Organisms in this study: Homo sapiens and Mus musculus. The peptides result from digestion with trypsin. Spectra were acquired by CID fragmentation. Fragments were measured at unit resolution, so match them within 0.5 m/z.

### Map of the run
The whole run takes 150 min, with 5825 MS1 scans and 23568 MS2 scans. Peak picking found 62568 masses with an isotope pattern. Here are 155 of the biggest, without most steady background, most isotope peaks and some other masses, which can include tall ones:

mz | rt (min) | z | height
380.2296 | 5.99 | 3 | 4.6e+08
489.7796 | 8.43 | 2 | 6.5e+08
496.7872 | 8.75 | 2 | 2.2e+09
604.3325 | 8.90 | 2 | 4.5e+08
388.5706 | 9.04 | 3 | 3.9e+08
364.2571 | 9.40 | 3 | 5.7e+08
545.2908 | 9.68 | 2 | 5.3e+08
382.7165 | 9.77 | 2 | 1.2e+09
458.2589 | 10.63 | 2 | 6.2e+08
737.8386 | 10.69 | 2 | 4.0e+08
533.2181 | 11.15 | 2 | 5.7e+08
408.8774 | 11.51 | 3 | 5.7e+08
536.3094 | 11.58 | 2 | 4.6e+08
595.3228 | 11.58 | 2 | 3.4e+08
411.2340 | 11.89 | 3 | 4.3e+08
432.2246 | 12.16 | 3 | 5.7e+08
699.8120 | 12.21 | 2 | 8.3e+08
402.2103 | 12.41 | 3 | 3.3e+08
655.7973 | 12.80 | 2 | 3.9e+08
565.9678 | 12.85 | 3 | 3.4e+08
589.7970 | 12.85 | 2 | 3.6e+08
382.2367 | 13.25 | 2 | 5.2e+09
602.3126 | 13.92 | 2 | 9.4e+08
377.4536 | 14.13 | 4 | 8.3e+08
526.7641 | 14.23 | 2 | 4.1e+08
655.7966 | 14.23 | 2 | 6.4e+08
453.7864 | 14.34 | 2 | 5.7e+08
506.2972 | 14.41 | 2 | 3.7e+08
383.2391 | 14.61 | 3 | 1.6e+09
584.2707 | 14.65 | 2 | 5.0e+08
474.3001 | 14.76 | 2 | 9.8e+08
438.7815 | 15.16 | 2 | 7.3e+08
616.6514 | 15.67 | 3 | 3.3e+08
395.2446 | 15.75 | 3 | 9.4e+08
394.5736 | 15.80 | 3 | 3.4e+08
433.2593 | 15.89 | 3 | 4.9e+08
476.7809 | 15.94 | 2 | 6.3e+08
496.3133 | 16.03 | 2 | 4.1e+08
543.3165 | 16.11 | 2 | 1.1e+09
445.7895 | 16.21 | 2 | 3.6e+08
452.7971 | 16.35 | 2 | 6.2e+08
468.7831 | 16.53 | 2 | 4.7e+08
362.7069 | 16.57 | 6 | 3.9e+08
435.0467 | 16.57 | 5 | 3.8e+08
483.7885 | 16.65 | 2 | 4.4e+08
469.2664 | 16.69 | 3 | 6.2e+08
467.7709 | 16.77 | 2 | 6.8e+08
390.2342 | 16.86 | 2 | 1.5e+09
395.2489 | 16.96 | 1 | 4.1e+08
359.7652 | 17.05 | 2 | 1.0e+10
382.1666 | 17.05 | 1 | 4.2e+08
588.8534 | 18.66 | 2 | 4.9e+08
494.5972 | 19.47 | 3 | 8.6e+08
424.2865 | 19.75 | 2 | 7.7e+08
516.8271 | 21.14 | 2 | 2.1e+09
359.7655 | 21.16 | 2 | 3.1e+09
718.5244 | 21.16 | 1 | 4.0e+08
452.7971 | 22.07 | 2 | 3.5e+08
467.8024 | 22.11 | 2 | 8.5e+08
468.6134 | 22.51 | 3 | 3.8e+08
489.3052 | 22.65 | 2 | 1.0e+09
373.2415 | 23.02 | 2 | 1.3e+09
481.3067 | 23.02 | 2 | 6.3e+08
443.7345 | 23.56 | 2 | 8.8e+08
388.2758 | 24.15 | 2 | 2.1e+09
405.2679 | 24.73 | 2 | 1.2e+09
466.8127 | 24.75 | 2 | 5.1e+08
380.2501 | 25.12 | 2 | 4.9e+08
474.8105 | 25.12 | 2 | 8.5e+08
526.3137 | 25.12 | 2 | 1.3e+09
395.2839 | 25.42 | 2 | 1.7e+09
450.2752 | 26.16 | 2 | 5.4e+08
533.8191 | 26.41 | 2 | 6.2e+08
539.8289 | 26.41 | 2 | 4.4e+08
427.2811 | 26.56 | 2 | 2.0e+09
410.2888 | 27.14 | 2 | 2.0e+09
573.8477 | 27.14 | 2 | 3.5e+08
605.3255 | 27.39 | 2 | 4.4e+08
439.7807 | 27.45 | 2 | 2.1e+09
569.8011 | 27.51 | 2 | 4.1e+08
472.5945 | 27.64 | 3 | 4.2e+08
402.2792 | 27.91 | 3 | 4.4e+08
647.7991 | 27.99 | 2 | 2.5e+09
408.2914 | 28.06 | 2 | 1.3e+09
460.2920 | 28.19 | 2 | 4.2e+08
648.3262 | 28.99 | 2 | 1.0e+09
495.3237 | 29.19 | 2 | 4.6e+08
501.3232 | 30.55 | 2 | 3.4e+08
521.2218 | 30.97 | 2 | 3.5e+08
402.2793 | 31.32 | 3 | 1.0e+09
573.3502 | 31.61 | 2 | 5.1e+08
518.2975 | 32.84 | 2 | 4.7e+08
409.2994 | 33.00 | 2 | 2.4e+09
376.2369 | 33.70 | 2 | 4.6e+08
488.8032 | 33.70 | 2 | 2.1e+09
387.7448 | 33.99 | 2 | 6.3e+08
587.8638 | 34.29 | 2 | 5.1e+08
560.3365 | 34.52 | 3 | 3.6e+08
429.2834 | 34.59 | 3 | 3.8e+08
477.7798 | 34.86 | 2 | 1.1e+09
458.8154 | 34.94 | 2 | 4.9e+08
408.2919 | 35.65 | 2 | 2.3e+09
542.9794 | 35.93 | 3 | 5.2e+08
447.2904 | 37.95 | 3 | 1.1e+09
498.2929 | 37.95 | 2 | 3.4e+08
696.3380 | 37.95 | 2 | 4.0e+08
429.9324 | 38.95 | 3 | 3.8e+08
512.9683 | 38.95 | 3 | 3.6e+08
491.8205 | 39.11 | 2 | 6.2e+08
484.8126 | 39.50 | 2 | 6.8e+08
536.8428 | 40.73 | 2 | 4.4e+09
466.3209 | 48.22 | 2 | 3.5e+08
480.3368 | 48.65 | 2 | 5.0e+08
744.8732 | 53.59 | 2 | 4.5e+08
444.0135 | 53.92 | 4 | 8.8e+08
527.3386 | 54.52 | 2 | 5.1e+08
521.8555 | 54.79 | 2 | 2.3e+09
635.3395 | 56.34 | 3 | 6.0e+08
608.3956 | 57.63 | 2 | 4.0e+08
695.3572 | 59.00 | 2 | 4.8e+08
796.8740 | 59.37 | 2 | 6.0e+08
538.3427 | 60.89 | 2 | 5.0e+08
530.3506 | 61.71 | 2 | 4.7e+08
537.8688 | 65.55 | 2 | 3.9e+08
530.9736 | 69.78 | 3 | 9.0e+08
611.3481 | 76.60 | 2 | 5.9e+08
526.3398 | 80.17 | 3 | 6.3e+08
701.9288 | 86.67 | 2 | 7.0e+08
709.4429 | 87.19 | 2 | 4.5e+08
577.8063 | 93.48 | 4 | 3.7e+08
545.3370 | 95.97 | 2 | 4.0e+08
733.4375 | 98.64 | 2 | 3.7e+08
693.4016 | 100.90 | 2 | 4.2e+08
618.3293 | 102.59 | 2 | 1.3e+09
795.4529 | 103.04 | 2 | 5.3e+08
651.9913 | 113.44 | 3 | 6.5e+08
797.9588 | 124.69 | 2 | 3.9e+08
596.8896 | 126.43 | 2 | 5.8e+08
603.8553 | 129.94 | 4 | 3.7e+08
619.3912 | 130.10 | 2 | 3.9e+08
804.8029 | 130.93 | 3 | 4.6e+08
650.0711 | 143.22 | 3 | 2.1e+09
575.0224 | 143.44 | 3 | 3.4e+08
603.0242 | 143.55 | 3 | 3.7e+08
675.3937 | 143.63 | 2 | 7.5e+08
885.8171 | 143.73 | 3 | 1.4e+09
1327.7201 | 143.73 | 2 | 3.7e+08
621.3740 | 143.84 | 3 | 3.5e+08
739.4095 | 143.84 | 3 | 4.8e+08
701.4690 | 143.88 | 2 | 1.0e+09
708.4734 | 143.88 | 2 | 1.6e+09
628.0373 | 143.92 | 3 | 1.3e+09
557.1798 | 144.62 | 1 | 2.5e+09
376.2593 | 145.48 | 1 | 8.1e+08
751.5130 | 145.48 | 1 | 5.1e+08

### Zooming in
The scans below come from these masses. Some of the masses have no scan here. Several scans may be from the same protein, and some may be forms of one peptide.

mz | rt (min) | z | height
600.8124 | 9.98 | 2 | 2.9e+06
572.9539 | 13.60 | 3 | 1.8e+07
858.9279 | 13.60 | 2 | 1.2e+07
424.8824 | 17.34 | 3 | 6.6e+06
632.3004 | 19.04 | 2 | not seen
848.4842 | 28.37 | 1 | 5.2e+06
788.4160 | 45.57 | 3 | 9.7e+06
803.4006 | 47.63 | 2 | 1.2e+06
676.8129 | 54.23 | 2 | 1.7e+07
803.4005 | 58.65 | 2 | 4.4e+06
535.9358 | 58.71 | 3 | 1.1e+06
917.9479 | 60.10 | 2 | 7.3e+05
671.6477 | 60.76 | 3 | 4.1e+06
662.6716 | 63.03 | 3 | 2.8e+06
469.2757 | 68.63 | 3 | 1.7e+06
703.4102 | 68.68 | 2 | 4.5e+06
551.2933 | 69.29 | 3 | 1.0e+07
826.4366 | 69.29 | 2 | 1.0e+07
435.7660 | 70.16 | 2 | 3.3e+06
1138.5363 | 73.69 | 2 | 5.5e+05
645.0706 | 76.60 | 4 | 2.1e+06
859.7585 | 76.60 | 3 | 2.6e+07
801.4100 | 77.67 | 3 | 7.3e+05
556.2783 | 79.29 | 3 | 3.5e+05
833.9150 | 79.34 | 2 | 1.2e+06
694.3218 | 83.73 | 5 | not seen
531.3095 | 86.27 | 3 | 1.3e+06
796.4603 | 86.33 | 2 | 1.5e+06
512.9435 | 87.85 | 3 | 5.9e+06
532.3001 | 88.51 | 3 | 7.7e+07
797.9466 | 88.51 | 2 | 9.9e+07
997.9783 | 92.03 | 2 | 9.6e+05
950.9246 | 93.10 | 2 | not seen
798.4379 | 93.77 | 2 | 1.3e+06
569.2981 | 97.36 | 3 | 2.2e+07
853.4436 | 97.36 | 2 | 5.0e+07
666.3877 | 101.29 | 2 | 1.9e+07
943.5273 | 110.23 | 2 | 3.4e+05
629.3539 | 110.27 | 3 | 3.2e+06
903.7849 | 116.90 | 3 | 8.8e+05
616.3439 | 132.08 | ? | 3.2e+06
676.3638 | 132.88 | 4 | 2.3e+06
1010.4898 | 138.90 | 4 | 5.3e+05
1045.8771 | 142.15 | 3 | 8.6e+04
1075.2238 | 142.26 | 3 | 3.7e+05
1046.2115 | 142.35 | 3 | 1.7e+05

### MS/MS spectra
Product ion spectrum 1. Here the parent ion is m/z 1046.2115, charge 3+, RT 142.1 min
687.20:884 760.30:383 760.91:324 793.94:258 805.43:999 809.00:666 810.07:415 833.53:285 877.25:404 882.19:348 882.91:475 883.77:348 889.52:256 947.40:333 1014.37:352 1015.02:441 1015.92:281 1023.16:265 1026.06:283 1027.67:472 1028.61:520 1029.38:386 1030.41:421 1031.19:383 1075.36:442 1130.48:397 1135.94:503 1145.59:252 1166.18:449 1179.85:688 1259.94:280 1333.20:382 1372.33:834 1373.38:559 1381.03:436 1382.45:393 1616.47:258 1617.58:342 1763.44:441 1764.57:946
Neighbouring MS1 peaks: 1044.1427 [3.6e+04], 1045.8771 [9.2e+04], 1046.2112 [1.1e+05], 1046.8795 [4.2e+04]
Ions assigned: y5 805.43 | y7 +AA 947.40 | y8 +Q 1075.36 | y11 +PSL 1372.33 | y12^2 +F 760.30 | y16^2 1026.06 | b12 1616.47 | b12^2 809.00 | b13^2 +F 882.91 | b18^2 1130.48 | b19^2 +A 1166.18 | y11 iso1 1373.38
Peptide candidates:
1. [+229.1629]-QGIQVNSQFQQEFPSLQAAGDQEK[+229.1629] isolated at M+1 [0.90]

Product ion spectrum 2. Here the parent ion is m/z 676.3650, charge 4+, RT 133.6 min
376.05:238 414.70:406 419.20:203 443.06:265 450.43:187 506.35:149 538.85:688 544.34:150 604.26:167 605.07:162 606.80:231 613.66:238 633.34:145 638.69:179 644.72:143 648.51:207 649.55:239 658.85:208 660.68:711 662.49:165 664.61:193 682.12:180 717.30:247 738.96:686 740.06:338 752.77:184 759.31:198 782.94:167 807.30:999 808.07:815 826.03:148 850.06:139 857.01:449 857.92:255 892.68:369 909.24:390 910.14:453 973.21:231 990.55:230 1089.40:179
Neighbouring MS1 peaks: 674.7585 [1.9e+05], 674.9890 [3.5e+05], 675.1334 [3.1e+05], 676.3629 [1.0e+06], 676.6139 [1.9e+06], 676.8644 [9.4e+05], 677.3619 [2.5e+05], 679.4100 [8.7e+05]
Ions assigned: y3 +PFR 419.20 | y6 +GLQ 717.30 | y12^2 604.26 | y14^2 +LR 738.96 | y15^2 +H 807.30 | y15^3 538.85 | y16^2 +V 857.01 | y17^2 +A 892.68 | b2 +[+229.1629]-QW 544.34 | b4 +SQ 759.31 | b6 +C[+57.0215]A 990.55 | b7 +V 1089.40 | b14^2 909.24 | b14^3 606.80
Peptide candidates:
1. [+229.1629]-QWSQC[+57.0215]AVHLRPPGAPAGLQPFR [0.99]

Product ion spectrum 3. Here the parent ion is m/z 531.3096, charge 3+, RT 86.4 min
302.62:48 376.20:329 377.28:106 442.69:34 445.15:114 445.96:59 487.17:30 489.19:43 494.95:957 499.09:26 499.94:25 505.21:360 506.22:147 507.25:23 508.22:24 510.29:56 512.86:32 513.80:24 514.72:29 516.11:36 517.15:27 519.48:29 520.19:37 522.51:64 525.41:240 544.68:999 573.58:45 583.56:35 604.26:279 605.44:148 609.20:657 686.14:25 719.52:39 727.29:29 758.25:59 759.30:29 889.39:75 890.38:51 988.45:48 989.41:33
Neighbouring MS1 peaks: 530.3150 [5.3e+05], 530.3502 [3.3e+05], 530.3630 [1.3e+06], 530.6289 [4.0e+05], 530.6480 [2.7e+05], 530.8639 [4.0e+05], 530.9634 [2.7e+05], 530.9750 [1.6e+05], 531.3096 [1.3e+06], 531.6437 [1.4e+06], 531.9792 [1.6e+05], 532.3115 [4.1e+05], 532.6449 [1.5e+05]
Ions assigned: y1 +K[+229.1629] 376.20 | y2 +E 505.21 | y3 +V 604.26 | y3^2 302.62 | b5 758.25 | b6 +M 889.39 | b6^2 445.15 | b7 +V 988.45 | b7^2 494.95 | b8^2 +V 544.68 | b9^2 +E 609.20 | y2-H2O 487.17 | parent-H2O^3 525.41 | y1 iso1 377.28 | y2 iso1 506.22 | y3 iso1 605.44 | b5 iso1 759.30 | b6 iso1 890.38 | b7 iso1 989.41
Peptide candidates:
1. [+229.1629]-QVTEAMVVEK[+229.1629] [0.99]

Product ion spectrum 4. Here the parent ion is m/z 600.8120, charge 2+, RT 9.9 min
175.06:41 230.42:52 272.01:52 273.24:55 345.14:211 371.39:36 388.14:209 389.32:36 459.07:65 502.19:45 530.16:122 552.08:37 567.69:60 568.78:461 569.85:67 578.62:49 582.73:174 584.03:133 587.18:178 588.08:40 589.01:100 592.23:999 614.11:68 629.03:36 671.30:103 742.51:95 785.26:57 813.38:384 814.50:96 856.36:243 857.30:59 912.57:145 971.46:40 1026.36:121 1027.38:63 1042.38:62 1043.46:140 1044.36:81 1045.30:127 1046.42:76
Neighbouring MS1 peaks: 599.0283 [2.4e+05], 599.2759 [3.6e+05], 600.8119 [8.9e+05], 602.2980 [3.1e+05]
Ions assigned: y1 +R 175.06 | y3 +VN 388.14 | y5 +PE 614.11 | y6 +G 671.30 | y7 +A 742.51 | y8 +N 856.36 | b1 +[+229.1629]-D 345.14 | b2 +N 459.07 | b3 +A 530.16 | b4 +G 587.18 | b6 +PE 813.38 | b7 +V 912.57 | b8 +N 1026.36 | y2-NH3 272.01 | a3 502.19 | a6 785.26 | parent-H2O^2 592.23 | y3 iso1 389.32 | b4 iso1 588.08 | b6 iso1 814.50 | y8 iso1 857.30 | b8 iso1 1027.38
Peptide candidates:
1. [+229.1629]-DNAGPEVNR [0.99]

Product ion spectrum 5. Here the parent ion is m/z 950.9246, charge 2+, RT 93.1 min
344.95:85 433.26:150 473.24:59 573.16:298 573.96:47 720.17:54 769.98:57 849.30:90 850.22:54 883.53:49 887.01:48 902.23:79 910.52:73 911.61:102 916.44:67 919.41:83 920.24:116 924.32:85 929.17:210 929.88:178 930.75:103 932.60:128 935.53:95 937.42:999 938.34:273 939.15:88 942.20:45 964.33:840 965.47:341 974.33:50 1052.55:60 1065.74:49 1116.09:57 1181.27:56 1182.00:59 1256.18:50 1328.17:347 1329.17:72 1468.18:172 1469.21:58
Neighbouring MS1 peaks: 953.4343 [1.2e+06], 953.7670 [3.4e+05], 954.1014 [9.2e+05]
Ions assigned: y4 433.26 | y8 937.42 | y9 +D 1052.55 | y10 +E 1181.27 | y11 +F 1328.17 | b1 +[+229.1629]-D 344.95 | b3 +LD 573.16 | b4 +F 720.17 | b5 +E 849.30 | b6 +D 964.33 | y8-H2O 919.41 | y8-NH3 920.24 | b3 iso1 573.96 | b5 iso1 850.22 | y8 iso1 938.34 | b6 iso1 965.47 | y11 iso1 1329.17
Peptide candidates:
1. [+229.1629]-DLDFEDPYEDSNGR [0.90]

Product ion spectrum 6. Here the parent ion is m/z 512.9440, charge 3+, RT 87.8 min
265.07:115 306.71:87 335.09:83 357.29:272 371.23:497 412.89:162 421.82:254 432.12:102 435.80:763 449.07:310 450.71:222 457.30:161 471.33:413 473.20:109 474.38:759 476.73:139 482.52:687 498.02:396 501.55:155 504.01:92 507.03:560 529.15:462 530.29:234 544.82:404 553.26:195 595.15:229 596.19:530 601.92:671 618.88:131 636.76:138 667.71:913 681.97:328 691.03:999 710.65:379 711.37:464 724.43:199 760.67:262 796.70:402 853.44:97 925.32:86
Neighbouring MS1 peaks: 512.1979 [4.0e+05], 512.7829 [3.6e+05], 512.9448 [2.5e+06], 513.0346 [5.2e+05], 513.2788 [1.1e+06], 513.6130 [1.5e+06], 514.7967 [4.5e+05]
Ions assigned: y2 +C[+57.0215]R 335.09 | y3 +N 449.07 | y4 +F 596.19 | y6 +EA 796.70 | y7 +E 925.32 | b3^2 +[+229.1629]-RLL 306.71 | b5^2 +EE 435.80 | b7^2 +AF 544.82 | b8^2 +N 601.92 | b9^2 +C[+57.0215] 681.97 | b6^2 or a2 471.33 | parent-H2O^3 507.03
Peptide candidates:
1. [+229.1629]-RLLEEAFNC[+57.0215]R [0.99]

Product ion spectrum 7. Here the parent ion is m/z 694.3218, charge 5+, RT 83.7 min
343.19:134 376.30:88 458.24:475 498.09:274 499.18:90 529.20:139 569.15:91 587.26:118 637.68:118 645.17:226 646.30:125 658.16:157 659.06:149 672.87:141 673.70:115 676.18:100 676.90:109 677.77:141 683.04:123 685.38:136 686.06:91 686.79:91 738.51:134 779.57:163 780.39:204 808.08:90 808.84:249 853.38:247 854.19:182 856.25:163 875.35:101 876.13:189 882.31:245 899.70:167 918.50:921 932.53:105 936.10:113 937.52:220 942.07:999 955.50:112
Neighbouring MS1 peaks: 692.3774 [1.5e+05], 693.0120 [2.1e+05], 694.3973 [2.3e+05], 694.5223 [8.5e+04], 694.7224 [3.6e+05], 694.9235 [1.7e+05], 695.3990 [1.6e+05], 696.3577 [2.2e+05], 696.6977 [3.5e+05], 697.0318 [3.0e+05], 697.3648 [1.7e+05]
Ions assigned: y4 498.09 | y5 +F 645.17 | y14^2 853.38 | y16^2 +GF 955.50 | b4 587.26 | b5 +A 658.16 | b15^2 808.08 | b4-H2O 569.15 | y4 iso1 499.18 | y5 iso1 646.30
Peptide candidates:
1. [+229.1629]-DQGGAGEGLSRNAN[+0.9840]GFPYREEEEGAFGEHR isolated at M+1 [0.40]
2. [+229.1629]-DQGGAGEGLSRN[+0.9840]ANGFPYREEEEGAFGEHR isolated at M+1 [0.10]

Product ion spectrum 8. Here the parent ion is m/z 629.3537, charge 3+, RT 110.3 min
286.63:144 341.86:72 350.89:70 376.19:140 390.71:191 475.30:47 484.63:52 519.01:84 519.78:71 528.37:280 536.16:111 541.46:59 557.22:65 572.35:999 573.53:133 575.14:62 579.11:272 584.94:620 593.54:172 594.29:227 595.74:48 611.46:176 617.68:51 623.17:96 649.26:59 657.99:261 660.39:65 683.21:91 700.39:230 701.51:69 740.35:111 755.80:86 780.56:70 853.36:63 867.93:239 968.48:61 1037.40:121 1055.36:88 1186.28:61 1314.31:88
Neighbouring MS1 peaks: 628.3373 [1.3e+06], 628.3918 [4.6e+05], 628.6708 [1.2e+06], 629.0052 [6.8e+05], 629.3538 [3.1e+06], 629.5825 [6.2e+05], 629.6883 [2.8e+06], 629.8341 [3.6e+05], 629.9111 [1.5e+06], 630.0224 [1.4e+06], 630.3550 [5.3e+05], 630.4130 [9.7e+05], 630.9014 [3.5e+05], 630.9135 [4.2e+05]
Ions assigned: y1 +K[+229.1629] 376.19 | y2 +V 475.30 | y3 +P 572.35 | y3^2 286.63 | y4 +Q 700.39 | y4^2 350.89 | b6 740.35 | b7 +L 853.36 | b8 +N[+0.9840] 968.48 | b8^2 484.63 | b9 +S 1055.36 | b9^2 528.37 | b10^2 +M 593.54 | b11^2 +Q 657.99 | b13^2 +PV 755.80 | b9-H2O 1037.40 | b10-H2O^2 584.94 | y3 iso1 573.53 | y4 iso1 701.51
Peptide candidates:
1. [+229.1629]-GPAGVELN[+0.9840]SMQPVK[+229.1629] [0.98]

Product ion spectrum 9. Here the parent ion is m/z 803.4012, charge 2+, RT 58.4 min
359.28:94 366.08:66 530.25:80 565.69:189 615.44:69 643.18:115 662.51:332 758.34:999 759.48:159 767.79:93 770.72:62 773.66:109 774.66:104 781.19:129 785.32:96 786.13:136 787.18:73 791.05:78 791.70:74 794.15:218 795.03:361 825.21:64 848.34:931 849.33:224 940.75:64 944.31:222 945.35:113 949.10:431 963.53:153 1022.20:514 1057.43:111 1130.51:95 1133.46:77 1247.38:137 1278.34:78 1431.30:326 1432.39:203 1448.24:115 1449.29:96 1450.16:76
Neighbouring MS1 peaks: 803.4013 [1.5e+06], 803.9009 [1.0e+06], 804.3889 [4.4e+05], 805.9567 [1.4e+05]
Ions assigned: y6 662.51 | y7 +E 791.05 | y8 +G 848.34 | y9 +N[+0.9840] 963.53 | y11 +GI 1133.46 | y12 +N 1247.38 | b1 +[+229.1629]-E 359.28 | b3 +NG 530.25 | b4 +I 643.18 | b5 +N[+0.9840] 758.34 | b7 +GE 944.31 | b8 +L 1057.43 | b12 1431.30 | a9 1130.51 | parent-H2O^2 794.15 | b5 iso1 759.48 | y8 iso1 849.33 | b7 iso1 945.35 | b12 iso1 1432.39
Peptide candidates:
1. [+229.1629]-ENGIN[+0.9840]GELTSADR [0.99]

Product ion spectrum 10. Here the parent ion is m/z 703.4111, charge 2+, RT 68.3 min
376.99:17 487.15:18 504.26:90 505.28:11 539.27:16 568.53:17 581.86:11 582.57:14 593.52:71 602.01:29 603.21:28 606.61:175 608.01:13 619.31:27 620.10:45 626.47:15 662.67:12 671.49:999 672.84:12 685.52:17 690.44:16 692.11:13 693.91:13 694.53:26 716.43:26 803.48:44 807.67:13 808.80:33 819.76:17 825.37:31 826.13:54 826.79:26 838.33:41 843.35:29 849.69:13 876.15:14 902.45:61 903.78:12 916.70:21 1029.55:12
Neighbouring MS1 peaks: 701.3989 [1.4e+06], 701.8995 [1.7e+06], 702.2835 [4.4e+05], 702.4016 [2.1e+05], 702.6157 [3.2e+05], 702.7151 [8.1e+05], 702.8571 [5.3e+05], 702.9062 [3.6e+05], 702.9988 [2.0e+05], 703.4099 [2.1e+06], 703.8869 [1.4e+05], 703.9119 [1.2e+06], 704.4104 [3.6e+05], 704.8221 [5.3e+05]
Ions assigned: y2 +QK[+229.1629] 504.26 | y3 +D 619.31 | y4 +P 716.43 | y5 +S 803.48 | b6 902.45 | parent-H2O^2 694.53 | y2 iso1 505.28
Peptide candidates:
1. [+229.1629]-M[+15.9949]LLSPDQK[+229.1629] [0.90]

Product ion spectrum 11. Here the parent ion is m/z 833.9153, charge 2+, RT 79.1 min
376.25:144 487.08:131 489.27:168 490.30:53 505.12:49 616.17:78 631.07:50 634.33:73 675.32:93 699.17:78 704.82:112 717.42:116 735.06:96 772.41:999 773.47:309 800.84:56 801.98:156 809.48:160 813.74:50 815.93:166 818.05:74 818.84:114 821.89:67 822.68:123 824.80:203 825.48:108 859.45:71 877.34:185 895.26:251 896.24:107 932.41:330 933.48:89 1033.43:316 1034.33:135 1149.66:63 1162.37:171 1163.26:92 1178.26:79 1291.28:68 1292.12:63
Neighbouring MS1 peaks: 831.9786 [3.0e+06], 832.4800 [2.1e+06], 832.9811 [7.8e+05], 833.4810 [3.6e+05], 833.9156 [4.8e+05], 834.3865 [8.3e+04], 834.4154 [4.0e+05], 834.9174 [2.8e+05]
Ions assigned: y1 +K[+229.1629] 376.25 | y2 +L 489.27 | y4 +GE 675.32 | y5 +P 772.41 | y6 +C[+57.0215] 932.41 | y7 +T 1033.43 | y8 +E 1162.37 | y10^2 +FV 704.82 | b4 505.12 | b5 +E 634.33 | b7 +TC[+57.0215] 895.26 | b10 +PGE 1178.26 | b4-H2O 487.08 | b5-H2O 616.17 | b7-H2O 877.34 | parent-H2O^2 824.80 | y2 iso1 490.30 | y5 iso1 773.47 | b7 iso1 896.24 | y6 iso1 933.48 | y7 iso1 1034.33 | y8 iso1 1163.26
Peptide candidates:
1. EEFVETC[+57.0215]PGELK[+229.1629] [0.99]

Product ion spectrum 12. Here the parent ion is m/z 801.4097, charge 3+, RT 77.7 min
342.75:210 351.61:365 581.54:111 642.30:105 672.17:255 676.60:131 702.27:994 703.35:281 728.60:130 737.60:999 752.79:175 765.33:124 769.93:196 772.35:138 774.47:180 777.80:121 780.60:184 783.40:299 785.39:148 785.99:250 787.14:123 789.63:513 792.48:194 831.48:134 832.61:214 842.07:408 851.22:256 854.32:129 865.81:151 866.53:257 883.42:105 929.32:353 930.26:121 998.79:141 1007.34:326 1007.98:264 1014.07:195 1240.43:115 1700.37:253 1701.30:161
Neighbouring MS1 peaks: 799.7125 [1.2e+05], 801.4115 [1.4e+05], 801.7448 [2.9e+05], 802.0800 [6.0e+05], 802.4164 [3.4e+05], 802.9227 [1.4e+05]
Ions assigned: y4 702.27 | y4^2 351.61 | y5 +E 831.48 | y11^2 737.60 | y13^2 +QE 865.81 | y16^2 +PSV 1007.34 | b7 672.17 | b9 +QE 929.32 | b12 +PTL 1240.43 | b16^2 851.22 | b19^2 +PQT 1014.07 | b16-H2O^2 842.07 | a8 772.35 | y4 iso1 703.35 | b9 iso1 930.26
Peptide candidates:
1. ETSAPSVQEPTLTETEPQTK[+229.1629] [0.90]

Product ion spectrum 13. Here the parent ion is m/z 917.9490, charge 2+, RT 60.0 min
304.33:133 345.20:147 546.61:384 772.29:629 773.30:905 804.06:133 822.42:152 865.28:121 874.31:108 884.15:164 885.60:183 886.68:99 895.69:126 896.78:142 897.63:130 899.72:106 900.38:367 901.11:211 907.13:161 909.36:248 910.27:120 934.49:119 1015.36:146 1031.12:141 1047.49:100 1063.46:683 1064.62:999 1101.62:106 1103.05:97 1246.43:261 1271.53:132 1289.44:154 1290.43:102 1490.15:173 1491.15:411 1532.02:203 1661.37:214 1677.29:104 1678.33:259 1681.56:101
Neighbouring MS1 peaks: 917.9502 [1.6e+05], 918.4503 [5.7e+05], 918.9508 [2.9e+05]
Ions assigned: y2 +ER 304.33 | y4 +LE 546.61 | y6 +PE 772.29 | y9 +SLE 1101.62 | b1 +[+229.1629]-D 345.20 | b8 934.49 | b9 +E 1063.46 | b11 +PE 1289.44 | b11-H2O 1271.53 | b11 iso1 1290.43
Peptide candidates:
1. [+229.1629]-DGSTGSSLEPELEER [0.90]

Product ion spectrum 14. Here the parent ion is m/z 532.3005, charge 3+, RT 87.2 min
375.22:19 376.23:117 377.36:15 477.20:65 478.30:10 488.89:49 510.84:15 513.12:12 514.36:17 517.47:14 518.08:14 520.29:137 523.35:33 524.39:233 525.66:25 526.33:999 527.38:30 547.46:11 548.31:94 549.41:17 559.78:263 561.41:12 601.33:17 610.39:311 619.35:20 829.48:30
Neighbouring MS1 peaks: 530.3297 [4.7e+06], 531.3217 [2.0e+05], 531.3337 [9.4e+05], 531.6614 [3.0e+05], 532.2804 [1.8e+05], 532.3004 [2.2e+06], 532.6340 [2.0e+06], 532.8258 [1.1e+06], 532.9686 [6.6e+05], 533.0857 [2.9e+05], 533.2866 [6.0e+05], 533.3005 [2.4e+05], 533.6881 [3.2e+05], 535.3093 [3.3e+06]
Ions assigned: y1 +K[+229.1629] 376.23 | y2 +T 477.20 | y3 +A 548.31 | y4 +A 619.35 | b6 829.48 | b8^2 +FA 524.39 | b9^2 +A 559.78 | b10^2 +T 610.39 | y1 iso1 377.36 | y2 iso1 478.30 | y3 iso1 549.41
Peptide candidates:
1. [+229.1629]-ADQGLDFAATK[+229.1629] [0.99]

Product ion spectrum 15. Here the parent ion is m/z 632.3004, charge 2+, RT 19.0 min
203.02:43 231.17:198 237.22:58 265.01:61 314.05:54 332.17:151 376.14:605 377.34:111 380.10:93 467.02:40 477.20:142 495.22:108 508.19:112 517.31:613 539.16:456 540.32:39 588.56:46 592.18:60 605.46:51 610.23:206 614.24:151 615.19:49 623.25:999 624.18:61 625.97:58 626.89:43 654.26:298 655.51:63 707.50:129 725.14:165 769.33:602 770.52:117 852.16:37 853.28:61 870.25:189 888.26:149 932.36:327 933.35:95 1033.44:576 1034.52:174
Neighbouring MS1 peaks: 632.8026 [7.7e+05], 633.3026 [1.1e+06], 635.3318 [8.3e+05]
Ions assigned: y1 +K[+229.1629] 376.14 | y2 +Y 539.16 | y3 +D 654.26 | y4 +D 769.33 | y5 +Y 932.36 | y6 +T 1033.44 | y6^2 517.31 | b2 +TE 231.17 | b3 +T 332.17 | b4 +Y 495.22 | b5 +D 610.23 | b6 +D 725.14 | b7 +Y 888.26 | y6-H2O^2 508.19 | b3-H2O 314.05 | b4-H2O 477.20 | b5-H2O 592.18 | b7-H2O 870.25 | a2 203.02 | parent-H2O^2 623.25 | y2 iso1 540.32 | y4 iso1 770.52 | y5 iso1 933.35 | y6 iso1 1034.52
Peptide candidates:
1. TETYDDYK[+229.1629] [0.99]

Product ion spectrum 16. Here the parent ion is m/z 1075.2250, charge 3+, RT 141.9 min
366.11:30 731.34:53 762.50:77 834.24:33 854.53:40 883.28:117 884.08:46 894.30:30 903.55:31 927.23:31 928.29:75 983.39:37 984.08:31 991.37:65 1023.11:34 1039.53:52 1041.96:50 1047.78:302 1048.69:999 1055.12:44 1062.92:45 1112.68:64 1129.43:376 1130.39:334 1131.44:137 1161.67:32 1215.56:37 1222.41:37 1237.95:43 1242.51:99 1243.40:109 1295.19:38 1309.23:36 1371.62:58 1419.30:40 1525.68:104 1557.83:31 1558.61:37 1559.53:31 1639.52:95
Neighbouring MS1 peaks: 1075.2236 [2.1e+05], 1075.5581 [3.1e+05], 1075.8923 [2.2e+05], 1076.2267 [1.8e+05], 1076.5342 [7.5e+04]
Ions assigned: y6 731.34 | y6^2 366.11 | y8 +AT 903.55 | y10 +PE 1129.43 | y11 +L 1242.51 | y17^2 894.30 | y19^2 +EQ 1023.11 | b6 854.53 | b7 +E 983.39 | b17^2 991.37 | b18^2 +L 1047.78 | b25^2 1419.30 | b27^2 +LV 1525.68 | b22-H2O^2 1237.95 | b15-H2O^2 or b15-NH3^2 883.28 | y10 iso1 1130.39
Peptide candidates:
1. [+229.1629]-EPVGLEEPVEQSSTAAQLPEATSQELVR [0.90]

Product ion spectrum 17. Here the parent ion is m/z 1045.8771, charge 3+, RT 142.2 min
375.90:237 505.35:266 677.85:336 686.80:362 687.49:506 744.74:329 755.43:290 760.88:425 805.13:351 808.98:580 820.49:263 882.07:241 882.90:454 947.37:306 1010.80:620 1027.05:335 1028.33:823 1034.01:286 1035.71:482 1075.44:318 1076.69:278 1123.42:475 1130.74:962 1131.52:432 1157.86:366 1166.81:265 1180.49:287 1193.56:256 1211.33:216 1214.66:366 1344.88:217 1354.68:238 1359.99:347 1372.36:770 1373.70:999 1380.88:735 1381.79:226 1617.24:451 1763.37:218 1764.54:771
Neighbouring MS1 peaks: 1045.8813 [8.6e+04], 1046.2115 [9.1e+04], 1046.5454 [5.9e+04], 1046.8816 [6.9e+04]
Ions assigned: y1 +K[+229.1629] 375.90 | y2 +E 505.35 | y5 +GDQ 805.13 | y7 +AA 947.37 | y8 +Q 1075.44 | y11^2 +PSL 686.80 | y12^2 +F 760.88 | b5 755.43 | b12^2 808.98 | b13^2 +F 882.90 | b18^2 1130.74 | b23^2 1380.88 | y11-H2O 1354.68
Peptide candidates:
1. [+229.1629]-QGIQVNSQFQQEFPSLQAAGDQEK[+229.1629] [0.90]

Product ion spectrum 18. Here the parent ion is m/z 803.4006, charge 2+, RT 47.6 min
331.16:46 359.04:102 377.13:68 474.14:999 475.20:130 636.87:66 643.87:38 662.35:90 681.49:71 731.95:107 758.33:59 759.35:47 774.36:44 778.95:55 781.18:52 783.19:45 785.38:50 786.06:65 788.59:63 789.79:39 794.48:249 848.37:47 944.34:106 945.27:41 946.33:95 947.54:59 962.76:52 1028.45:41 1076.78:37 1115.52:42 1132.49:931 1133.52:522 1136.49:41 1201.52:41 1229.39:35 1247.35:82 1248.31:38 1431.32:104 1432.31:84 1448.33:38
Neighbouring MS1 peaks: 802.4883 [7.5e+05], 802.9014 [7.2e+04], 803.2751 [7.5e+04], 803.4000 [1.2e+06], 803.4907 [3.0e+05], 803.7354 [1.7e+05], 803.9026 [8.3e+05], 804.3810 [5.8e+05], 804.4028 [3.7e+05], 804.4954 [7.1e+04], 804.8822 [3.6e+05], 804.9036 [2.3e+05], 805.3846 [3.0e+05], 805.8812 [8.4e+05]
The same precursor as scan 9, but 11 min earlier. A modification may sit on another residue here, which would move the fragments between the two sites. Recurring here: scan 9's b1, b5, b7, b12, y6, y8 and y12.
Ions assigned: y6 662.35 | y8 +GE 848.37 | y11 +GIN 1132.49 | y12 +N[+0.9840] 1247.35 | b1 +[+229.1629]-E 359.04 | b2 +N[+0.9840] 474.14 | b5 +GIN 758.33 | b7 +GE 944.34 | b12 1431.32 | y7-NH3 774.36 | y11-NH3 1115.52 | y12-H2O 1229.39 | a1 331.16 | parent-H2O^2 794.48 | b2 iso1 475.20 | y11 iso1 1133.52 | y12 iso1 1248.31 | b12 iso1 1432.31
Peptide candidates:
1. [+229.1629]-EN[+0.9840]GINGELTSADR [0.98]

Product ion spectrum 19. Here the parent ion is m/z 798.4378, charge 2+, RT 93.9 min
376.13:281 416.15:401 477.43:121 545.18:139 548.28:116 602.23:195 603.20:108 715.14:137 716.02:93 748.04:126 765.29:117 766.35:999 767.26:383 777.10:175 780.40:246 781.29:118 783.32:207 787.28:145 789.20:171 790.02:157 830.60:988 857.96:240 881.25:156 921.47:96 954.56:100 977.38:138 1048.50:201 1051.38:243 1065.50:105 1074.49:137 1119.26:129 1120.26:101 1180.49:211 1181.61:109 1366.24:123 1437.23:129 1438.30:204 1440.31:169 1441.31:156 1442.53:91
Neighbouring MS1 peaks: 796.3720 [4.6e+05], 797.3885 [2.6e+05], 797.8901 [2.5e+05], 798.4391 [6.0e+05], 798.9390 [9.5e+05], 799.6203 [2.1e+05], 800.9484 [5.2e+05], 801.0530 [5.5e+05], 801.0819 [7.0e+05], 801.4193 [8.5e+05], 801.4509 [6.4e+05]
Ions assigned: y1 +K[+229.1629] 376.13 | y3 +AT 548.28 | y5 +FA 766.35 | y6 +D 881.25 | y8 +GL 1051.38 | y9 +Q[+0.9840] 1180.49 | b2 +[+229.1629]-AD 416.15 | b3 +Q[+0.9840] 545.18 | b4 +G 602.23 | b5 +L 715.14 | b7 +DF 977.38 | b8 +A 1048.50 | parent-H2O^2 789.20 | y5 iso1 767.26 | y9 iso1 1181.61
Peptide candidates:
1. [+229.1629]-ADQ[+0.9840]GLDFAATK[+229.1629] [0.99]

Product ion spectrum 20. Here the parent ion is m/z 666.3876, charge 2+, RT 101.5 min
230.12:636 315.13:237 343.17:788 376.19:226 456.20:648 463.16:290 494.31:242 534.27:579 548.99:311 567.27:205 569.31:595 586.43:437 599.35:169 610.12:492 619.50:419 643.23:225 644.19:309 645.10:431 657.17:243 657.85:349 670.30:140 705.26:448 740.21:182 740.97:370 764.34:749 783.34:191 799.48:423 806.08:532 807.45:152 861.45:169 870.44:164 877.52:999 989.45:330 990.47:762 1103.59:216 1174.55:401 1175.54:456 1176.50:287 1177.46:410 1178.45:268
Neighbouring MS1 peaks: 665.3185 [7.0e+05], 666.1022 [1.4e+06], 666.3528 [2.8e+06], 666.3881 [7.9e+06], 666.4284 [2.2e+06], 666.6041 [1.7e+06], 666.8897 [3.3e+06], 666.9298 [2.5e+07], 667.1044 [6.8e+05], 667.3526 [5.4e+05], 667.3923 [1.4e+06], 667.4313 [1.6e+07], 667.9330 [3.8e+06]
Ions assigned: y4 548.99 | y7 +QAL 861.45 | y8 +Q 989.45 | b1 +[+229.1629]-L 343.17 | b3 +QQ 599.35 | b4 +A 670.30 | b5 +L 783.34 | a1 315.13 | parent-H2O^2 657.17
Peptide candidates:
1. [+229.1629]-LQQALTC[+57.0215]LR [0.99]

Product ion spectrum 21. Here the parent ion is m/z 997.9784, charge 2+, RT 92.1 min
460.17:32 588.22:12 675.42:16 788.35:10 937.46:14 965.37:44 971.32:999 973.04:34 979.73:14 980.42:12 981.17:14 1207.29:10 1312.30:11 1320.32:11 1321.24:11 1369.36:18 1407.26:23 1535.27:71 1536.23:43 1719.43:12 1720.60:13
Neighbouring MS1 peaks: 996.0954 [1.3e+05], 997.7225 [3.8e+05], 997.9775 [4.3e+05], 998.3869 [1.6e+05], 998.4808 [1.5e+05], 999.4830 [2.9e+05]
Ions assigned: y4 460.17 | y5 +Q 588.22 | y7 +SL 788.35 | b4 675.42
Peptide candidates:
1. [+229.1629]-YAPNPGGGTYSLQPSPC[+57.0215] [0.90]

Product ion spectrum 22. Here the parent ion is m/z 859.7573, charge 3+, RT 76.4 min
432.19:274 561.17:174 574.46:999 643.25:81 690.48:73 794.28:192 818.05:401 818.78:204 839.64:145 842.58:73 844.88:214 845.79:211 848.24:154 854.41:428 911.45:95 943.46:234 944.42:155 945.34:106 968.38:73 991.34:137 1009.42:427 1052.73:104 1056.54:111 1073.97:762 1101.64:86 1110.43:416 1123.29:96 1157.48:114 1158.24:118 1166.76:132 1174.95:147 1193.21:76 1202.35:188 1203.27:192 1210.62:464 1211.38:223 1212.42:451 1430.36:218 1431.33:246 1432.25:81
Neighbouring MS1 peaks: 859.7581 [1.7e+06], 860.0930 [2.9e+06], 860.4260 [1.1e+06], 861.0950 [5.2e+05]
Ions assigned: y4 432.19 | y5 +E 561.17 | y6 +E 690.48 | y9 +ETA 991.34 | y10^2 +R 574.46 | y15^2 818.05 | y18^2 +NGE 968.38 | y20^2 +GI 1052.73 | y21^2 +N 1110.43 | b4 643.25 | b7 +NGE 943.46 | b8 +L 1056.54 | b9 +T 1157.48 | b13^2 794.28 | b17^2 1009.42 | b18^2 +E 1073.97 | b19^2 +V 1123.29 | b20^2 +S 1166.76 | b21^2 +A 1202.35 | b21-H2O^2 1193.21
Peptide candidates:
1. [+229.1629]-ENGINGELTSADRETAEEVSAR [0.99]

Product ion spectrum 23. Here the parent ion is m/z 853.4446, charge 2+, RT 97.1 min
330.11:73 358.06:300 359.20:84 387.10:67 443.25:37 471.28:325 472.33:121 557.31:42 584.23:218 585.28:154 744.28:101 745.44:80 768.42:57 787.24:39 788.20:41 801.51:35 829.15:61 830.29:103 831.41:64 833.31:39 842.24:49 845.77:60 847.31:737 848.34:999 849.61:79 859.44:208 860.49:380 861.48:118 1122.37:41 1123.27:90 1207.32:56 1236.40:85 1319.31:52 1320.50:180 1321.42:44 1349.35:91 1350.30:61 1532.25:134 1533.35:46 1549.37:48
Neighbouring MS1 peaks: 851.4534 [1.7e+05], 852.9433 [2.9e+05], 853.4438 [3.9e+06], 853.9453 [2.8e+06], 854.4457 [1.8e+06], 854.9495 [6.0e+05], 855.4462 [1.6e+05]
Ions assigned: y3 +PDR 387.10 | y7 847.31 | y9 +C[+57.0215]D 1122.37 | b1 +[+229.1629]-Q 358.06 | b2 +L 471.28 | b3 +I 584.23 | b4 +C[+57.0215] 744.28 | b5 +D 859.44 | y7-H2O 829.15 | y7-NH3 830.29 | b5-NH3 842.24 | a1 330.11 | a2 443.25 | b1 iso1 359.20 | b2 iso1 472.33
Peptide candidates:
1. [+229.1629]-QLIC[+57.0215]DPSYIPDR [0.99]

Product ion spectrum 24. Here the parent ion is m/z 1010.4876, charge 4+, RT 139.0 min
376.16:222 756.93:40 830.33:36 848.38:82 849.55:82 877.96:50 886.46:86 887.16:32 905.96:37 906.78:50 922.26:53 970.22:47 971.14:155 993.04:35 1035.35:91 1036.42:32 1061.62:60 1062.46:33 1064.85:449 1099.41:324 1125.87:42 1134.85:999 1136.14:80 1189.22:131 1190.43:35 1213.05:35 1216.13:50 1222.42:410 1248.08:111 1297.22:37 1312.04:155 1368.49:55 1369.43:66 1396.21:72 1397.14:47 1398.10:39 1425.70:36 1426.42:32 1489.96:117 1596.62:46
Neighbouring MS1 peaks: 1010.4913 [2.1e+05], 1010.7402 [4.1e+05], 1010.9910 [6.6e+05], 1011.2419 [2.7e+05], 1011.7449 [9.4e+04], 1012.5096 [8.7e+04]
Ions assigned: y1 +K[+229.1629] 376.16 | y5 848.38 | y7 +NV 1061.62 | y14^2 886.46 | b14^2 905.96 | b16^2 +EE 1035.35 | b17^2 +Q 1099.41 | b18^2 +A 1134.85 | b22^2 1312.04 | b23^2 +D 1369.43 | b24^2 +I 1425.70 | b25^2 +Q 1489.96 | y5-H2O 830.33 | y7 iso1 1062.46
Peptide candidates:
1. [+229.1629]-TFPPEEEAETHAELEEQAPEGADIQNVEDEVK[+229.1629] [0.90]

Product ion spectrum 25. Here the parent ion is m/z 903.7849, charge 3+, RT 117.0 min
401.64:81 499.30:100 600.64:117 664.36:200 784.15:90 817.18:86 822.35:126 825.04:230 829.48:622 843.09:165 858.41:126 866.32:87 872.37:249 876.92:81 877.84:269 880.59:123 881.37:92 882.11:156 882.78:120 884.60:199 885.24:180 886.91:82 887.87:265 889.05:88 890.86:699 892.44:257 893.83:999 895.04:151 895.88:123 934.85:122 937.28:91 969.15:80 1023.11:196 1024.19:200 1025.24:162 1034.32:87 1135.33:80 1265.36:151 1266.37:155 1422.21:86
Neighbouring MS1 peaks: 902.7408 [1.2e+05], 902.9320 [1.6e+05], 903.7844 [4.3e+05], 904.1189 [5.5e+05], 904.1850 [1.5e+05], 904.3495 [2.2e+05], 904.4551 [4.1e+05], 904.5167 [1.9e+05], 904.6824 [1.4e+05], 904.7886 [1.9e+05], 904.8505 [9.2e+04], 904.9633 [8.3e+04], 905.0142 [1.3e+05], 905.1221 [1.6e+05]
Ions assigned: y6 822.35 | y7 +D 937.28 | y8 +S 1024.19 | y10 +LQ 1265.36 | b16^2 886.91 | y9-NH3 1135.33 | b12-H2O^2 664.36 | b16-H2O^2 877.84 | a6 829.48 | y8 iso1 1025.24
Peptide candidates:
1. [+229.1629]-SGILEQTGATTGVLQSDTMDHYR [0.60]

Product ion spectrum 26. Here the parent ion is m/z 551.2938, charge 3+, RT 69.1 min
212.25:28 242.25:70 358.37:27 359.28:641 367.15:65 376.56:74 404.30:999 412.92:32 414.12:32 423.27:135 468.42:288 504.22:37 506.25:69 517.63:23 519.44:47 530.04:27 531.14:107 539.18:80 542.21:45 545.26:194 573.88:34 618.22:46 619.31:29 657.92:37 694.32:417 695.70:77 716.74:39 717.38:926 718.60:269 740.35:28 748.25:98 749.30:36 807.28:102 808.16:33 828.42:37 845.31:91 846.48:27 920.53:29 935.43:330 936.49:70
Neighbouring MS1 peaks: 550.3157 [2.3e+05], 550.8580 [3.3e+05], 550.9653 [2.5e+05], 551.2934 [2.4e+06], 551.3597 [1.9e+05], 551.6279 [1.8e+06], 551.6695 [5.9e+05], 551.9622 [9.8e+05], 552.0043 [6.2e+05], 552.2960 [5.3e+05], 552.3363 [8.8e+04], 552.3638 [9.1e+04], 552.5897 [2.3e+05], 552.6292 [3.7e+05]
Ions assigned: y4 506.25 | y6 +PN 717.38 | y6^2 359.28 | y7 +Q 845.31 | y7^2 423.27 | b3 +[+229.1629]-ATE 531.14 | b4 +Y 694.32 | b5 +L 807.28 | b5^2 404.30 | b6 +Q 935.43 | b6^2 468.42 | b8^2 +PN 573.88 | b10^2 +PA 657.92 | parent-H2O^3 545.26 | b5 iso1 808.16 | y7 iso1 846.48 | b6 iso1 936.49
Peptide candidates:
1. [+229.1629]-ATEYLQPNPAYR [0.90]

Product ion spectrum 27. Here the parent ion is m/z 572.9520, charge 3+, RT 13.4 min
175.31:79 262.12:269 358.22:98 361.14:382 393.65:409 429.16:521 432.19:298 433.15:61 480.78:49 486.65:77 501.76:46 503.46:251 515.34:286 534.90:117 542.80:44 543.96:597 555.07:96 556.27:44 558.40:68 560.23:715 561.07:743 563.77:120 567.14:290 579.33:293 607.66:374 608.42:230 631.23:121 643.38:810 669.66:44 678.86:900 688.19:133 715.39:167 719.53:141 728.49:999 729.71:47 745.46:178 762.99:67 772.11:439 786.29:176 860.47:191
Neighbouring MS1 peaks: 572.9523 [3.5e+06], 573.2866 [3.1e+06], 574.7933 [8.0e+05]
Ions assigned: y1 +R 175.31 | y2 +S 262.12 | y3 +V 361.14 | y4 +A 432.19 | y5 +A 503.46 | y6 +G 560.23 | y7 +A 631.23 | y8 +G 688.19 | y9 +G 745.46 | y10 +D 860.47 | y12^2 +AA 501.76 | b7 715.39 | b7^2 358.22 | b8 +A 786.29 | b9^2 +A 429.16 | b10^2 +D 486.65 | b11^2 +G 515.34 | b12^2 +G 543.96 | b13^2 +A 579.33 | b14^2 +G 607.66 | b15^2 +A 643.38 | b16^2 +A 678.86 | b17^2 +V 728.49 | b18^2 +S 772.11 | b12-H2O^2 534.90 | b16-H2O^2 669.66 | b17-H2O^2 719.53 | b18-H2O^2 762.99 | parent-H2O^3 567.14 | y4 iso1 433.15
Peptide candidates:
1. [+229.1629]-EGGGGGAAADGGAGAAVSR [0.99]

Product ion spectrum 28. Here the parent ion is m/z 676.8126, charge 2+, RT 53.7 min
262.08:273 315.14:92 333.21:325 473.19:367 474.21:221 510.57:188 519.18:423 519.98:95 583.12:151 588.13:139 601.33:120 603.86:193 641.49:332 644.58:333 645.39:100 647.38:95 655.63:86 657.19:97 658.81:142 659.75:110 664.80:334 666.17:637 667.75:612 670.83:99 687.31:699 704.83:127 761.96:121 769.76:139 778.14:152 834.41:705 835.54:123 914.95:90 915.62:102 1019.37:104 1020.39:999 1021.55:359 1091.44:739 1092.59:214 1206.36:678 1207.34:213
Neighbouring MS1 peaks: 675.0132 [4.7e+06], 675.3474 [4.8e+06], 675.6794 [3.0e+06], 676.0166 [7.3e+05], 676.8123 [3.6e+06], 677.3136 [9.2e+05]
Ions assigned: y2 +DQ 262.08 | y3 +A 333.21 | y5 +GE 519.18 | y6 +F 666.17 | b2 +[+229.1629]-QN[+0.9840] 473.19 | b3 +D 588.13 | b4 +V 687.31 | b5 +F 834.41 | b7 +GE 1020.39 | b8 +A 1091.44 | b9 +D 1206.36 | y3-H2O 315.14 | parent-H2O^2 667.75 | y5 iso1 519.98 | b5 iso1 835.54 | b7 iso1 1021.55 | b8 iso1 1092.59 | b9 iso1 1207.34
Peptide candidates:
1. [+229.1629]-QN[+0.9840]DVFGEADQ [0.80]
2. [+229.1629]-Q[+0.9840]NDVFGEADQ [0.20]
Too few site-determining ions to place the modification firmly.

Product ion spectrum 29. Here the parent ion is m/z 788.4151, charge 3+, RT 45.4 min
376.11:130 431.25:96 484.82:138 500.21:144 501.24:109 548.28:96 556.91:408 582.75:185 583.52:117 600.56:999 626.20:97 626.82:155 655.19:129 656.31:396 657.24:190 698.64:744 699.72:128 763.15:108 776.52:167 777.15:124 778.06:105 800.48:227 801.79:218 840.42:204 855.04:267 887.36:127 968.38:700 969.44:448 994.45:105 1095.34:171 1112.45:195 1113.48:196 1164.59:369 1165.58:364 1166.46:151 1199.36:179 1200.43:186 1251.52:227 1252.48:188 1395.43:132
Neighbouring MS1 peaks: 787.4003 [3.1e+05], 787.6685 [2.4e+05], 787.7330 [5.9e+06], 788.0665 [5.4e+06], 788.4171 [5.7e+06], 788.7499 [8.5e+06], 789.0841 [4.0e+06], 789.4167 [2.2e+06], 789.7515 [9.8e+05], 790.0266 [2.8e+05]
Ions assigned: y3 +QQR 431.25 | y5 +PQ 656.31 | y7 +GS 800.48 | y8 +S 887.36 | y10 +PQ 1112.45 | y10^2 556.91 | y11 +S 1199.36 | y11^2 600.56 | y13 +PV 1395.43 | y13^2 698.64 | y16^2 +GQQ 855.04 | b4 655.19 | b6 +GQ 840.42 | b7 +Q 968.38 | b7^2 484.82 | b9 +PV 1164.59 | b10 +S 1251.52 | b10^2 626.82 | b14-H2O^2 801.79 | b19^2 or y10-NH3 1095.34 | y5 iso1 657.24 | b7 iso1 969.44 | b10 iso1 1252.48
Peptide candidates:
1. [+229.1629]-LSPQGQQPVSPQSGSPQQQR [0.90]

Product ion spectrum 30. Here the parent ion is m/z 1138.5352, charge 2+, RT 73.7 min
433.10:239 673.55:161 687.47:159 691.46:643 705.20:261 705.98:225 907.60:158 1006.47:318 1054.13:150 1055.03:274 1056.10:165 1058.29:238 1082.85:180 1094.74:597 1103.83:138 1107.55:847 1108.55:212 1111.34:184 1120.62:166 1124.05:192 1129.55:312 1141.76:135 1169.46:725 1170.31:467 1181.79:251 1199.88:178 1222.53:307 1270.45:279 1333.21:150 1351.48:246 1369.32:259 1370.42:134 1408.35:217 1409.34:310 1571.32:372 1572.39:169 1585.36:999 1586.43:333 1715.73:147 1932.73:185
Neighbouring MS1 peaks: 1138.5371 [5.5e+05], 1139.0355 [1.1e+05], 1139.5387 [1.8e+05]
Ions assigned: y2 +GK[+229.1629] 433.10 | y4 +EE 691.46 | y7 +VTD 1006.47 | y8 +T 1107.55 | y9 +D 1222.53 | y10 +E 1351.48 | y11 +G 1408.35 | y12 +Y 1571.32 | b4 705.20 | b7 +YGE 1054.13 | b8 +D 1169.46 | b9 +T 1270.45 | b10 +V 1369.32 | b12 +TD 1585.36 | parent-H2O^2 1129.55 | y8 iso1 1108.55 | b8 iso1 1170.31 | b10 iso1 1370.42 | y12 iso1 1572.39 | b12 iso1 1586.43
Peptide candidates:
1. [+229.1629]-DC[+57.0215]SIYGEDTVTDEEGK[+229.1629] [0.99]

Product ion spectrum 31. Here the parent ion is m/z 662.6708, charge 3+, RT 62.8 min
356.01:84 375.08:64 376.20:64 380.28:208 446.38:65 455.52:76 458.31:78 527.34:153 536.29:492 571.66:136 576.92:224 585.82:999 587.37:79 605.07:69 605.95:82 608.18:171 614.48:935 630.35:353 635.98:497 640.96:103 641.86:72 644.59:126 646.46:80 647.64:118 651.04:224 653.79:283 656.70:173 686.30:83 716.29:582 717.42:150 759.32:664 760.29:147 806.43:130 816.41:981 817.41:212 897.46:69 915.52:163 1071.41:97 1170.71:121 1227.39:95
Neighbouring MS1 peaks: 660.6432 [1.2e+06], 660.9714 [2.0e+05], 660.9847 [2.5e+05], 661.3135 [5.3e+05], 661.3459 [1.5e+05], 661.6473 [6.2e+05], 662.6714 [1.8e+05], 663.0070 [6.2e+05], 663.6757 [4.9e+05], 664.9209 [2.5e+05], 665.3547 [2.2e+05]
Ions assigned: y3 +SLR 375.08 | y4 +A 446.38 | y7 +PSE 759.32 | y7^2 380.28 | y8 +G 816.41 | y9 +V 915.52 | y9^2 458.31 | y12^2 +PEE 635.98 | y13^2 +T 686.30 | b5 716.29 | b8 +PEE 1071.41 | b8^2 536.29 | b9 +V 1170.71 | b9^2 585.82 | b10 +G 1227.39 | b10^2 614.48 | b14^2 806.43 | b8-H2O^2 527.34 | b9-H2O^2 576.92 | b11-H2O^2 653.79 | parent-H2O^3 656.70 | b5 iso1 717.42 | y7 iso1 760.29 | y8 iso1 817.41
Peptide candidates:
1. [+229.1629]-ADAQTPEEVGPSEASLR [0.99]

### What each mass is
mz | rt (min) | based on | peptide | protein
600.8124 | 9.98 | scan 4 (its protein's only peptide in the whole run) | [+229.1629]-DNAGPEVNR | Vps13d (rests on one peptide)
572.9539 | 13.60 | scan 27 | [+229.1629]-EGGGGGAAADGGAGAAVSR | Ksr1
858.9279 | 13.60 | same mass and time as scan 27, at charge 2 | [+229.1629]-EGGGGGAAADGGAGAAVSR | Ksr1
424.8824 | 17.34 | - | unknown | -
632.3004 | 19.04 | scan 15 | TETYDDYK[+229.1629] | Map2
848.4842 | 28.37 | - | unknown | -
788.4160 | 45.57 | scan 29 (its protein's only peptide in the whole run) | [+229.1629]-LSPQGQQPVSPQSGSPQQQR | Syn3 (rests on one peptide)
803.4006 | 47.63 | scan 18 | [+229.1629]-EN[+0.9840]GINGELTSADR | Map2
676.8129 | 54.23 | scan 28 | [+229.1629]-QN[+0.9840]DVFGEADQ (site uncertain) | Gdi1
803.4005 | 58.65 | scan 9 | [+229.1629]-ENGIN[+0.9840]GELTSADR | Map2
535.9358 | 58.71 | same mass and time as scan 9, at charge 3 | [+229.1629]-ENGIN[+0.9840]GELTSADR | Map2
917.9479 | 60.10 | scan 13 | [+229.1629]-DGSTGSSLEPELEER | Arhgap39
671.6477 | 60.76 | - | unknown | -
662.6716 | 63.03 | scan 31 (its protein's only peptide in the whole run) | [+229.1629]-ADAQTPEEVGPSEASLR | Vma22 (rests on one peptide)
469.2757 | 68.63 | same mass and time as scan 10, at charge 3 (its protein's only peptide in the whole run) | [+229.1629]-M[+15.9949]LLSPDQK[+229.1629] | Hepacam (rests on one peptide)
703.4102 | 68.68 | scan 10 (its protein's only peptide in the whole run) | [+229.1629]-M[+15.9949]LLSPDQK[+229.1629] | Hepacam (rests on one peptide)
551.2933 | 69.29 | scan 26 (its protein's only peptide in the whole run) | [+229.1629]-ATEYLQPNPAYR | Sh3gl3 (rests on one peptide)
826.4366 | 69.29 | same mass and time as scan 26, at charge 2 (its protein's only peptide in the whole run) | [+229.1629]-ATEYLQPNPAYR | Sh3gl3 (rests on one peptide)
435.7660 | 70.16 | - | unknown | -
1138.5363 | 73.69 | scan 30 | [+229.1629]-DC[+57.0215]SIYGEDTVTDEEGK[+229.1629] | Nomo1 (or a close relative)
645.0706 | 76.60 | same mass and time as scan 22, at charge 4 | [+229.1629]-ENGINGELTSADRETAEEVSAR | Map2
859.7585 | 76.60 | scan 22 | [+229.1629]-ENGINGELTSADRETAEEVSAR | Map2
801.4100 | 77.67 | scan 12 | ETSAPSVQEPTLTETEPQTK[+229.1629] | Map2
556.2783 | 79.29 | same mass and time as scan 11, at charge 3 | EEFVETC[+57.0215]PGELK[+229.1629] | Map2
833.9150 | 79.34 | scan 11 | EEFVETC[+57.0215]PGELK[+229.1629] | Map2
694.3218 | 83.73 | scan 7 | [+229.1629]-DQGGAGEGLSRNAN[+0.9840]GFPYREEEEGAFGEHR isolated at M+1 (only a guess) | Map2, if the peptide is right
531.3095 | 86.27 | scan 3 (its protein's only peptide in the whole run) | [+229.1629]-QVTEAMVVEK[+229.1629] | Eml6 (rests on one peptide)
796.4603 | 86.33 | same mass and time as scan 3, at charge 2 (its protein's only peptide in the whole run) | [+229.1629]-QVTEAMVVEK[+229.1629] | Eml6 (rests on one peptide)
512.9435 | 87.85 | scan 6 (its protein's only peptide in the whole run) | [+229.1629]-RLLEEAFNC[+57.0215]R | Thop1 (rests on one peptide)
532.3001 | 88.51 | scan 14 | [+229.1629]-ADQGLDFAATK[+229.1629] | Map2
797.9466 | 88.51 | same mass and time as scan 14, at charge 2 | [+229.1629]-ADQGLDFAATK[+229.1629] | Map2
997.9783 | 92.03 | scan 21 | [+229.1629]-YAPNPGGGTYSLQPSPC[+57.0215] | Arhgap39
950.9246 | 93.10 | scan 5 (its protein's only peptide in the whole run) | [+229.1629]-DLDFEDPYEDSNGR | Shd (rests on one peptide)
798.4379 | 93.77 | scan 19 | [+229.1629]-ADQ[+0.9840]GLDFAATK[+229.1629] | Map2
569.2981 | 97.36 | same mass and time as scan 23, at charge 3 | [+229.1629]-QLIC[+57.0215]DPSYIPDR | Gdi1
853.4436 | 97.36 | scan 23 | [+229.1629]-QLIC[+57.0215]DPSYIPDR | Gdi1
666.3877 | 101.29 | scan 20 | [+229.1629]-LQQALTC[+57.0215]LR | Ksr1
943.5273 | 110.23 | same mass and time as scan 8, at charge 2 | [+229.1629]-GPAGVELN[+0.9840]SMQPVK[+229.1629] | Slc2a3
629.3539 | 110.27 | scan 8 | [+229.1629]-GPAGVELN[+0.9840]SMQPVK[+229.1629] | Slc2a3
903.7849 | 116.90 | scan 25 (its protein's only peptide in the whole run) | [+229.1629]-SGILEQTGATTGVLQSDTMDHYR (uncertain) | Fibp, if the peptide is right (rests on one peptide)
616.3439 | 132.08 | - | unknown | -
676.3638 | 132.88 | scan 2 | [+229.1629]-QWSQC[+57.0215]AVHLRPPGAPAGLQPFR | Kbtbd11
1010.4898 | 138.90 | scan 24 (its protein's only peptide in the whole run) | [+229.1629]-TFPPEEEAETHAELEEQAPEGADIQNVEDEVK[+229.1629] | Asph (rests on one peptide)
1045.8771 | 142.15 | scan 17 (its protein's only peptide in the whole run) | [+229.1629]-QGIQVNSQFQQEFPSLQAAGDQEK[+229.1629] | Prrc2c (rests on one peptide)
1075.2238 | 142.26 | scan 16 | [+229.1629]-EPVGLEEPVEQSSTAAQLPEATSQELVR | Safb (or a close relative)
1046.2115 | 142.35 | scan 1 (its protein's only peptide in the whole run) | [+229.1629]-QGIQVNSQFQQEFPSLQAAGDQEK[+229.1629] isolated at M+1 | Prrc2c (rests on one peptide)

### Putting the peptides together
- Scans 9, 11, 12, 14, 15, 18, 19 and 22: 6 peptides of Microtubule-associated protein 2 (Map2, P20357). These scans cover residues 72-93, 420-439, 1036-1046, 1273-1284 and 1371-1378 of its 1828 residues. Scan 7 may belong here too.
- Scans 13 and 21: 2 peptides of Rho GTPase-activating protein 39 (Arhgap39, P59281). These scans cover residues 130-144 and 414-430 of its 1107 residues.
- Scans 20 and 27: 2 peptides of Kinase suppressor of Ras 1 (Ksr1, Q61097). These scans cover residues 16-34 and 158-166 of its 873 residues.
- Scans 23 and 28: 2 peptides of Rab GDP dissociation inhibitor alpha (Gdi1, P50396). These scans cover residues 279-290 and 438-447 of its 447 residues.